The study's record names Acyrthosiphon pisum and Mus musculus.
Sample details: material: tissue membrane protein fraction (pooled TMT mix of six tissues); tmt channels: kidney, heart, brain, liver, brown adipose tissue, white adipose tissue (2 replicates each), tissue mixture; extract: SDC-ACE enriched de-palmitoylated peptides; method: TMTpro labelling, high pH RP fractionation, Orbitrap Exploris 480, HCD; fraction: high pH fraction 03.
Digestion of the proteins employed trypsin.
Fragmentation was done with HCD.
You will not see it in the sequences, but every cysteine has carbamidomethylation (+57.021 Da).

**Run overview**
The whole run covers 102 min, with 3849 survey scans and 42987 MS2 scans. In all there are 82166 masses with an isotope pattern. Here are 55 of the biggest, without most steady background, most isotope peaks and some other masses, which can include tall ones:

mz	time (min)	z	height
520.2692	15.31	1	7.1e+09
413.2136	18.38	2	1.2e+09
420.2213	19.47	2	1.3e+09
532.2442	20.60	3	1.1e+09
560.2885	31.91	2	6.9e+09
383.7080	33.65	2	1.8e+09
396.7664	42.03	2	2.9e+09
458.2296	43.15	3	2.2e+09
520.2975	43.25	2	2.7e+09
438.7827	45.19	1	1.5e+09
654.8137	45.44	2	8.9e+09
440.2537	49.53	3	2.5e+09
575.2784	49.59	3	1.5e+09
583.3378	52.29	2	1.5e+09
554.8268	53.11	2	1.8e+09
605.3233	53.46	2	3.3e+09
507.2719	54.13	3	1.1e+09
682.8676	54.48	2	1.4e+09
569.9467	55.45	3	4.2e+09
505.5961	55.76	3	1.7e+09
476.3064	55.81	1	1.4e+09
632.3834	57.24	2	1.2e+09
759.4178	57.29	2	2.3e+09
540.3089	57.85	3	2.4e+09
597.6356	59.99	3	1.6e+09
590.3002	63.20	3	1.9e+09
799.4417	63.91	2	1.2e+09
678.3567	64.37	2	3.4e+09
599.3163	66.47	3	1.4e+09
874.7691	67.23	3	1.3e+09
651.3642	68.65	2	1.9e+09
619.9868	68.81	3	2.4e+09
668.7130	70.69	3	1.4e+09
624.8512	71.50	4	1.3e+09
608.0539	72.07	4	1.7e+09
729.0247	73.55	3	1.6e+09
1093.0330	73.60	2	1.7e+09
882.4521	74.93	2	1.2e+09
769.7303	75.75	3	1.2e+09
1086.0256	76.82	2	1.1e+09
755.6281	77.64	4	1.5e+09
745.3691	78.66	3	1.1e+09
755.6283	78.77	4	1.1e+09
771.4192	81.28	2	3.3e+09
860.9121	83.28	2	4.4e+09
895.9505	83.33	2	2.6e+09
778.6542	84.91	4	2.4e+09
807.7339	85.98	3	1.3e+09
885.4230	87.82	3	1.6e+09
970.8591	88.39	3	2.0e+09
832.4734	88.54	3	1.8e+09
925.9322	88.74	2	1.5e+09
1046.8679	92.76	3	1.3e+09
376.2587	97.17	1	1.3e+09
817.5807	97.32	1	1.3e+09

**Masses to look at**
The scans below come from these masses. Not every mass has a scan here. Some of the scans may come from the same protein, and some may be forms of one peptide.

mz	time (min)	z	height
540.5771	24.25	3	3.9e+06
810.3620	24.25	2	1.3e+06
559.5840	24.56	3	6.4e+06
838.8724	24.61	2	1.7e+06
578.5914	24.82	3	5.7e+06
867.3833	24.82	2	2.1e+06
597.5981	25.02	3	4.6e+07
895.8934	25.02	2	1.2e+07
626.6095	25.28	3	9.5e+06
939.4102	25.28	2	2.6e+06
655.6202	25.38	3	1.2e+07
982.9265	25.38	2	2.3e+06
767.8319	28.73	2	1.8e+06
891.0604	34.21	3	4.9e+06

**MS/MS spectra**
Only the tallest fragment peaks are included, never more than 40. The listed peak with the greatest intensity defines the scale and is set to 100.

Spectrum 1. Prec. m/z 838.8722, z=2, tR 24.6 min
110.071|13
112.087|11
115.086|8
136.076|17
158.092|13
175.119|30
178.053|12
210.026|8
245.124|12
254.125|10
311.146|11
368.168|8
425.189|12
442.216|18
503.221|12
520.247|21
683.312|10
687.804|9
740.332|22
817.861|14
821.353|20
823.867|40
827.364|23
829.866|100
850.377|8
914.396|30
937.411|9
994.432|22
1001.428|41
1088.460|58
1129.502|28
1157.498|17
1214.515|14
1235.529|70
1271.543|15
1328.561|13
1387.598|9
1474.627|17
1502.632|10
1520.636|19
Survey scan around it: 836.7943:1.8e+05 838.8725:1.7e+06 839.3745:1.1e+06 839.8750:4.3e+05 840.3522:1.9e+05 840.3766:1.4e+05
Assignments:
175.119	y1 +R
520.247	y6
683.312	y7 +Y
740.332	y8 +G
827.364	y9 +S
914.396	y10 +S
1001.428	y11 +S
1088.460	y12 +S
1235.529	y13 +F
442.216	b6
850.377	b10
937.411	b11 +S
994.432	b12 +G
1157.498	b13 +Y
1214.515	b14 +G
1271.543	b15 +G
1328.561	b16 +G
1502.632	b18 +SS
158.092	y1-NH3
245.124	y2-NH3
503.221	y6-NH3
687.804	y14-NH3^2
425.189	b6-NH3
1129.502	a13
1474.627	a18
829.866	precursor-H2O^2
112.087	imm R-NH3
136.076	imm Y
Proposed sequence: GGGGGRFSSSSGYGGGSSR (almost certain, 99%)

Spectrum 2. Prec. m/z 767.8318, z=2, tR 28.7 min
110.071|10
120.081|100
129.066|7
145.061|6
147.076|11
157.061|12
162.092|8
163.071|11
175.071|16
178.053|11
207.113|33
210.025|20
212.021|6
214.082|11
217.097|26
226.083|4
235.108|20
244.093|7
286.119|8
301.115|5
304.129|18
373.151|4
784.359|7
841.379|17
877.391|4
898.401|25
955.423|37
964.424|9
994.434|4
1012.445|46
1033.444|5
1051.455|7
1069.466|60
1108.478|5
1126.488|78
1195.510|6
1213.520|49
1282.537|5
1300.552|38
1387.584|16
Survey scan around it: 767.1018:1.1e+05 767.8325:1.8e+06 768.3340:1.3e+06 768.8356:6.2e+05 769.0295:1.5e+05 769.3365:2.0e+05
Assignments:
163.071	y2 +SG
784.359	y8
841.379	y9 +G
898.401	y10 +G
955.423	y11 +G
1012.445	y12 +G
1069.466	y13 +G
1126.488	y14 +G
1213.520	y15 +S
1300.552	y16 +S
1387.584	y17 +S
235.108	b2 +FS
964.424	b12
145.061	y2-H2O
994.434	y12-H2O
1051.455	y13-H2O
1108.478	y14-H2O
1195.510	y15-H2O
1282.537	y16-H2O
217.097	b2-H2O
304.129	b3-H2O
207.113	a2
147.076	internal SS-CO
157.061	internal SS-H2O
175.071	internal SS
120.081	imm F
Proposed sequence: FSSSGGGGGGGRFSSSSG (almost certain, 99%)

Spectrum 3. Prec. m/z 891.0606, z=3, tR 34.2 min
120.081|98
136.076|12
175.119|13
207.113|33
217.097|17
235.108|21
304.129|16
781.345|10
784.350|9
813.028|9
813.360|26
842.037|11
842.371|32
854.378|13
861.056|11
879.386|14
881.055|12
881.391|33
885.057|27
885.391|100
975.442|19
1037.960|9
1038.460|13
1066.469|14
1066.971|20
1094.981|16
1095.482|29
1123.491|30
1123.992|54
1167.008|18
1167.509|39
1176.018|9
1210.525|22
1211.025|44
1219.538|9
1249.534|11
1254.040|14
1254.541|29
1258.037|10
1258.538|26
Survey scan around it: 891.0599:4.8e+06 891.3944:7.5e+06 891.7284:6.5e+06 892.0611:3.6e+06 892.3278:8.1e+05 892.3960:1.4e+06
Assignments:
175.119	y1 +R
854.378	y17^2
813.028	y27^3
842.037	y28^3 +S
235.108	b2 +FS
975.442	y10-NH3
1037.960	y22-NH3^2
1066.469	y23-NH3^2
1094.981	y24-NH3^2
1123.491	y25-NH3^2
1167.008	y26-NH3^2
1210.525	y27-NH3^2
1254.040	y28-NH3^2
217.097	b2-H2O
304.129	b3-H2O
207.113	a2
885.057	precursor-H2O^3
885.391	precursor-NH3^3
120.081	imm F
136.076	imm Y
842.371	y28^3+i
1038.460	y22-NH3^2+i
1066.971	y23-NH3^2+i
1095.482	y24-NH3^2+i
1123.992	y25-NH3^2+i
1167.509	y26-NH3^2+i
1211.025	y27-NH3^2+i
1254.541	y28-NH3^2+i
Proposed sequence: FSSSGGGGGGGRFSSSSGYGGGSSRVCGR (about even, 60%)

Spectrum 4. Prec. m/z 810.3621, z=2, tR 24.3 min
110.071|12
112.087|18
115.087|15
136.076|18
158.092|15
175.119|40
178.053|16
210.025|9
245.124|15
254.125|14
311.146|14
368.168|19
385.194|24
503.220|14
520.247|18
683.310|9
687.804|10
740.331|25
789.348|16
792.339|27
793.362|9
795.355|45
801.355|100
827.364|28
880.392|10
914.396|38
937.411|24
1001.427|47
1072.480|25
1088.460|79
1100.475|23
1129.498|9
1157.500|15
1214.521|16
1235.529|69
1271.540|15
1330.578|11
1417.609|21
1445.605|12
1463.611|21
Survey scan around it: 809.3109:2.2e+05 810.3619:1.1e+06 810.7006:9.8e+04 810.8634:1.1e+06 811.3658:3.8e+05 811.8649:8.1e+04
Relative to scan 1, the neutral mass is about 57.02 Da lighter. Recurring here: that scan's y6, y7, y8, y9, y10, y11, y12 and y13. Moved by the same mass: that scan's b6 to 385.194 (b5 here), b10 to 793.362 (b9 here), b11 to 880.392 (b10 here), b12 to 937.411 (b11 here), b13 to 1100.475 (b12 here).
Assignments:
175.119	y1 +R
520.247	y6
683.310	y7 +Y
740.331	y8 +G
827.364	y9 +S
914.396	y10 +S
1001.427	y11 +S
1088.460	y12 +S
1235.529	y13 +F
385.194	b5
793.362	b9
880.392	b10 +S
937.411	b11 +G
1100.475	b12 +Y
1157.500	b13 +G
1214.521	b14 +G
1271.540	b15 +G
1445.605	b17 +SS
158.092	y1-NH3
245.124	y2-NH3
503.220	y6-NH3
687.804	y14-NH3^2
368.168	b5-NH3
1072.480	a12
1129.498	a13
1417.609	a17
801.355	precursor-H2O^2
112.087	imm R-NH3
136.076	imm Y
Proposed sequence: GGGGRFSSSSGYGGGSSR (almost certain, 99%)

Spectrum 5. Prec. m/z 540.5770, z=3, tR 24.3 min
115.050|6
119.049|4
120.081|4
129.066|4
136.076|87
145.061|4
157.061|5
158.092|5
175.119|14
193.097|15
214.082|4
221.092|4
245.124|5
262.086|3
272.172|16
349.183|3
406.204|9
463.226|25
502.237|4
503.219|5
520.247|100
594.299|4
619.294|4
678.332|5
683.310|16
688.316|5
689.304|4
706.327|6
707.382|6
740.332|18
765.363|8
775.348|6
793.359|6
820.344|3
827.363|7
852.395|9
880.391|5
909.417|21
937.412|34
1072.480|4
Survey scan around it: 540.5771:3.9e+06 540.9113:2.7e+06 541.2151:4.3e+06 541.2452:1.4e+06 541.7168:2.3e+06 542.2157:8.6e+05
Same neutral mass as scan 4, in a different charge state and at about the same time. Shared peaks include scan 4's b9, b10, b11, y1, y6, y7, y8 and y9.
Assignments:
175.119	y1 +R
349.183	y3 +SS
406.204	y4 +G
463.226	y5 +G
520.247	y6 +G
683.310	y7 +Y
740.332	y8 +G
827.363	y9 +S
115.050	b2 +GG
619.294	b7
706.327	b8 +S
793.359	b9 +S
880.391	b10 +S
937.412	b11 +G
158.092	y1-NH3
245.124	y2-NH3
502.237	y6-H2O
503.219	y6-NH3
688.316	b8-H2O
689.304	b8-NH3
775.348	b9-H2O
678.332	a8
765.363	a9
852.395	a10
909.417	a11
145.061	internal SG
193.097	internal GY-CO
221.092	internal GY
120.081	imm F
136.076	imm Y
Proposed sequence: GGGGRFSSSSGYGGGSSR (almost certain, 99%)

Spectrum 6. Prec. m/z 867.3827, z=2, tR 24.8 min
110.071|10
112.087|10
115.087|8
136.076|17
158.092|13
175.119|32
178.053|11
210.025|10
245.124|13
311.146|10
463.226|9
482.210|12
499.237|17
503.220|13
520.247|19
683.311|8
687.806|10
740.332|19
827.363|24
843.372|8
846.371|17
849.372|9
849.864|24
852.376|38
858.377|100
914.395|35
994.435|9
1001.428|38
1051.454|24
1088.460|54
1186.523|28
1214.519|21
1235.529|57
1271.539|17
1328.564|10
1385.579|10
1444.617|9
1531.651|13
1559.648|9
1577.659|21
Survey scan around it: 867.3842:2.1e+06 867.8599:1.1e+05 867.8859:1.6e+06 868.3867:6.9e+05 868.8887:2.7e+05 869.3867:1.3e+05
Against scan 1, this peptide measures about 57.02 Da heavier. Shared peaks include scan 1's y6, y7, y8, y9, y10, y11, y12 and y13. Shifted by that mass: scan 1's b6 to 499.237 (b7 here), b11 to 994.435 (b12 here), b12 to 1051.454 (b13 here), b13 to 1214.519 (b14 here), b14 to 1271.539 (b15 here).
Assignments:
175.119	y1 +R
463.226	y5
520.247	y6 +G
683.311	y7 +Y
740.332	y8 +G
827.363	y9 +S
914.395	y10 +S
1001.428	y11 +S
1088.460	y12 +S
1235.529	y13 +F
499.237	b7
994.435	b12
1051.454	b13 +G
1214.519	b14 +Y
1271.539	b15 +G
1328.564	b16 +G
1385.579	b17 +G
1559.648	b19 +SS
158.092	y1-NH3
245.124	y2-NH3
503.220	y6-NH3
687.806	y14-NH3^2
482.210	b7-NH3
1186.523	a14
1531.651	a19
858.377	precursor-H2O^2
112.087	imm R-NH3
136.076	imm Y
Proposed sequence: GGGGGGRFSSSSGYGGGSSR (almost certain, 99%)

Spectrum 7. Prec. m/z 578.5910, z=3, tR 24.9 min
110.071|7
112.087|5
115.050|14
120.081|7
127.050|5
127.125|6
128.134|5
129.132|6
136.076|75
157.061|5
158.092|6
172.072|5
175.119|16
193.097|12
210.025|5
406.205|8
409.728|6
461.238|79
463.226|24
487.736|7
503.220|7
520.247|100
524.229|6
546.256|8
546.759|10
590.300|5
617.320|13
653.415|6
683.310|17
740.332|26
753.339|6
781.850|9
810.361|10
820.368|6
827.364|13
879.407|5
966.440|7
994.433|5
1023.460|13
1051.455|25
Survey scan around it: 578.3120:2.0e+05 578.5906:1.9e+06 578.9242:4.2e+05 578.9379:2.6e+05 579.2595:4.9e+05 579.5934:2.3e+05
The same neutral mass as scan 6, in a different charge state and at about the same time. Shared peaks include that scan's b12, b13, y1, y5, y6, y7, y8 and y9.
Assignments:
175.119	y1 +R
406.205	y4 +GSS
463.226	y5 +G
520.247	y6 +G
683.310	y7 +Y
740.332	y8 +G
827.364	y9 +S
753.339	y16^2
781.850	y17^2 +G
810.361	y18^2 +G
115.050	b2 +GG
172.072	b3 +G
820.368	b10
994.433	b12 +SS
1051.455	b13 +G
158.092	y1-NH3
503.220	y6-NH3
966.440	a12
1023.460	a13
112.087	imm R-NH3
120.081	imm F
136.076	imm Y
Proposed sequence: GGGGGGRFSSSSGYGGGSSR (almost certain, 99%)

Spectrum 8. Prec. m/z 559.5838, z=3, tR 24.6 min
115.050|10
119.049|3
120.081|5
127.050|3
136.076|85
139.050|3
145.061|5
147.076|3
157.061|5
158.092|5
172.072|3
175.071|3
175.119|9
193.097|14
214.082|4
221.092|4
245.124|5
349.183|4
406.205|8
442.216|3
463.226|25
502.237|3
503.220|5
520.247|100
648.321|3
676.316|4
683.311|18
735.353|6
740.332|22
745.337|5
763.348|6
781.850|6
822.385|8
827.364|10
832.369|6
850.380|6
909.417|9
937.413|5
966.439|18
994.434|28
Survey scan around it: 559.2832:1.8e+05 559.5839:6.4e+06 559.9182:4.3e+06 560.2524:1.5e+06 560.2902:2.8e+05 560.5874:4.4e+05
Same neutral mass as scan 1, at another charge and at about the same time. The peaks in common include scan 1's b10, b11, b12, y1, y6, y7, y8 and y9.
Assignments:
175.119	y1 +R
349.183	y3 +SS
406.205	y4 +G
463.226	y5 +G
520.247	y6 +G
683.311	y7 +Y
740.332	y8 +G
827.364	y9 +S
781.850	y17^2
115.050	b2 +GG
172.072	b3 +G
442.216	b6 +GGR
676.316	b8 +FS
763.348	b9 +S
850.380	b10 +S
937.413	b11 +S
994.434	b12 +G
158.092	y1-NH3
245.124	y2-NH3
502.237	y6-H2O
503.220	y6-NH3
745.337	b9-H2O
832.369	b10-H2O
648.321	a8
735.353	a9
822.385	a10
909.417	a11
966.439	a12
127.050	internal SG-H2O
145.061	internal SG
147.076	internal SS-CO
157.061	internal SS-H2O
175.071	internal SS
193.097	internal GY-CO
221.092	internal GY
120.081	imm F
136.076	imm Y
Proposed sequence: GGGGGRFSSSSGYGGGSSR (almost certain, 99%)

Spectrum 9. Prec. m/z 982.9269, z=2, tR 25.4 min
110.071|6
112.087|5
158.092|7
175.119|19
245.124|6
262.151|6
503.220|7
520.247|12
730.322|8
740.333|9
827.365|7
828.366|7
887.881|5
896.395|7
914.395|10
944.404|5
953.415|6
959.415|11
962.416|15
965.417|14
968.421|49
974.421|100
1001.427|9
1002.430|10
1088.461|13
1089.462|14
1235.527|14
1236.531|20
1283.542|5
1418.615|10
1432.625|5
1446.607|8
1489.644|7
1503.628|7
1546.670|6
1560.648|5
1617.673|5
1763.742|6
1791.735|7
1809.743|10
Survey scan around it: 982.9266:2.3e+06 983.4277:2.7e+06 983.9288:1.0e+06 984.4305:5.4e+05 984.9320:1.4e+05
Against scan 7, the neutral mass is about 231.09 Da heavier. Shared peaks include that scan's y1, y6, y8 and y9. Shifted by that mass: scan 7's y7 to 914.395 (y10 here).
Assignments:
175.119	y1 +R
262.151	y2 +S
520.247	y6
740.333	y8 +GY
827.365	y9 +S
914.395	y10 +S
1001.427	y11 +S
1088.461	y12 +S
1235.527	y13 +F
730.322	b10
158.092	y1-NH3
245.124	y2-NH3
503.220	y6-NH3
112.087	imm R-NH3
828.366	y9+i
1002.430	y11+i
1089.462	y12+i
1236.531	y13+i
Proposed sequence: SSGGGGGGGRFSSSSGYGGGSSR (highly likely, 90%)

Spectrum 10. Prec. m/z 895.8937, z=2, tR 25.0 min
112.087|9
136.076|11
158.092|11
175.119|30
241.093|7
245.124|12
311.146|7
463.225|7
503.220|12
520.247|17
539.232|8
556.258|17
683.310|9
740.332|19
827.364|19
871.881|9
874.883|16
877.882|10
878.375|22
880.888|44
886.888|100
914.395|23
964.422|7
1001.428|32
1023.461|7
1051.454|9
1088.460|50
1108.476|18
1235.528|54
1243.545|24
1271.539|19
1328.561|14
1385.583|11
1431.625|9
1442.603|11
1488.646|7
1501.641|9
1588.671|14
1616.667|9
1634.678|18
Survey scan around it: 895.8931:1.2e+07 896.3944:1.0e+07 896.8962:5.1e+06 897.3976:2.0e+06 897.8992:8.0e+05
Against scan 7, the neutral mass is about 57.02 Da heavier. The peaks in common include that scan's y1, y5, y6, y7, y8 and y9. Moved by the same mass: that scan's b12 to 1051.454 (b13 here), b13 to 1108.476 (b14 here).
Assignments:
175.119	y1 +R
463.225	y5
520.247	y6 +G
683.310	y7 +Y
740.332	y8 +G
827.364	y9 +S
914.395	y10 +S
1001.428	y11 +S
1088.460	y12 +S
1235.528	y13 +F
556.258	b8
964.422	b12
1051.454	b13 +S
1108.476	b14 +G
1271.539	b15 +Y
1328.561	b16 +G
1385.583	b17 +G
1442.603	b18 +G
1616.667	b20 +SS
158.092	y1-NH3
245.124	y2-NH3
503.220	y6-NH3
1431.625	y15-NH3
1488.646	y16-NH3
539.232	b8-NH3
1023.461	a13
1243.545	a15
1588.671	a20
886.888	precursor-H2O^2
112.087	imm R-NH3
136.076	imm Y
Proposed sequence: GGGGGGGRFSSSSGYGGGSSR (almost certain, 99%)

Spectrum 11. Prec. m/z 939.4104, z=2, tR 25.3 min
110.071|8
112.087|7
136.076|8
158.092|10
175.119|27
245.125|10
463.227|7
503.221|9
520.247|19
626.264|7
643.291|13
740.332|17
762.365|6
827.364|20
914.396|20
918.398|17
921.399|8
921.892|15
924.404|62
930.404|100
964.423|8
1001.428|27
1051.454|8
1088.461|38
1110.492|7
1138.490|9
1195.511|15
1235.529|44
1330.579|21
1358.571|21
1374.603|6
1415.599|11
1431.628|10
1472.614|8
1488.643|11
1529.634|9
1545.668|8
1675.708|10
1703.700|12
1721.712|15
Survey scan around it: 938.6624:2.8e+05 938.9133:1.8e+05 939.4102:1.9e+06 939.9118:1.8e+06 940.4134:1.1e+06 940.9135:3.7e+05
Compared with scan 9, the neutral mass is about 87.03 Da lighter. Shared peaks include scan 9's y1, y6, y8, y9, y10, y11, y12 and y13. Moved by the same mass: that scan's b10 to 643.291 (b9 here).
Assignments:
175.119	y1 +R
463.227	y5
520.247	y6 +G
740.332	y8 +GY
827.364	y9 +S
914.396	y10 +S
1001.428	y11 +S
1088.461	y12 +S
1235.529	y13 +F
643.291	b9
964.423	b12 +FSS
1051.454	b13 +S
1138.490	b14 +S
1195.511	b15 +G
1358.571	b16 +Y
1415.599	b17 +G
1472.614	b18 +G
1529.634	b19 +G
1703.700	b21 +SS
158.092	y1-NH3
245.125	y2-NH3
503.221	y6-NH3
1374.603	y14-NH3
1431.628	y15-NH3
1488.643	y16-NH3
1545.668	y17-NH3
626.264	b9-NH3
1110.492	a14
1330.579	a16
1675.708	a21
930.404	precursor-H2O^2
112.087	imm R-NH3
136.076	imm Y
Proposed sequence: SGGGGGGGRFSSSSGYGGGSSR (almost certain, 99%)

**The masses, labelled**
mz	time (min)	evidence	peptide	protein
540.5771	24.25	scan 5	GGGGRFSSSSGYGGGSSR	KRT9 of Homo sapiens (or a close relative), a contaminant
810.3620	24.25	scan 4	GGGGRFSSSSGYGGGSSR	KRT9 of Homo sapiens (or a close relative), a contaminant
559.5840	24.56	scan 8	GGGGGRFSSSSGYGGGSSR	KRT9 of Homo sapiens (or a close relative), a contaminant
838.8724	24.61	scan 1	GGGGGRFSSSSGYGGGSSR	KRT9 of Homo sapiens (or a close relative), a contaminant
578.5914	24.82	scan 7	GGGGGGRFSSSSGYGGGSSR	KRT9 of Homo sapiens (or a close relative), a contaminant
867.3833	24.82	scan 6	GGGGGGRFSSSSGYGGGSSR	KRT9 of Homo sapiens (or a close relative), a contaminant
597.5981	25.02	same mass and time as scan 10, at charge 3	GGGGGGGRFSSSSGYGGGSSR	KRT9 of Homo sapiens (or a close relative), a contaminant
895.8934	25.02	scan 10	GGGGGGGRFSSSSGYGGGSSR	KRT9 of Homo sapiens (or a close relative), a contaminant
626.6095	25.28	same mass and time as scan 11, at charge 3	SGGGGGGGRFSSSSGYGGGSSR	KRT9 of Homo sapiens (or a close relative), a contaminant
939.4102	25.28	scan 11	SGGGGGGGRFSSSSGYGGGSSR	KRT9 of Homo sapiens (or a close relative), a contaminant
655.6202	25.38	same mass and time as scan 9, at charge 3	SSGGGGGGGRFSSSSGYGGGSSR	KRT9 of Homo sapiens (or a close relative), a contaminant
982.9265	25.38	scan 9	SSGGGGGGGRFSSSSGYGGGSSR	KRT9 of Homo sapiens (or a close relative), a contaminant
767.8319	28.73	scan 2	FSSSGGGGGGGRFSSSSG	KRT9 of Homo sapiens (or a close relative), a contaminant
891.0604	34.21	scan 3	FSSSGGGGGGGRFSSSSGYGGGSSRVCGR (uncertain)	KRT9 of Homo sapiens (or a close relative), a contaminant, if the peptide is right

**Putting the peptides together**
- Scans 1, 2, 4, 5, 6, 7, 8, 9, 10 and 11: 7 peptides of Keratin, type I cytoskeletal 9 (KRT9, P35527, Homo sapiens), a common contaminant. These scans cover residues 35-59 of its 623 residues. Scan 3 may belong here too.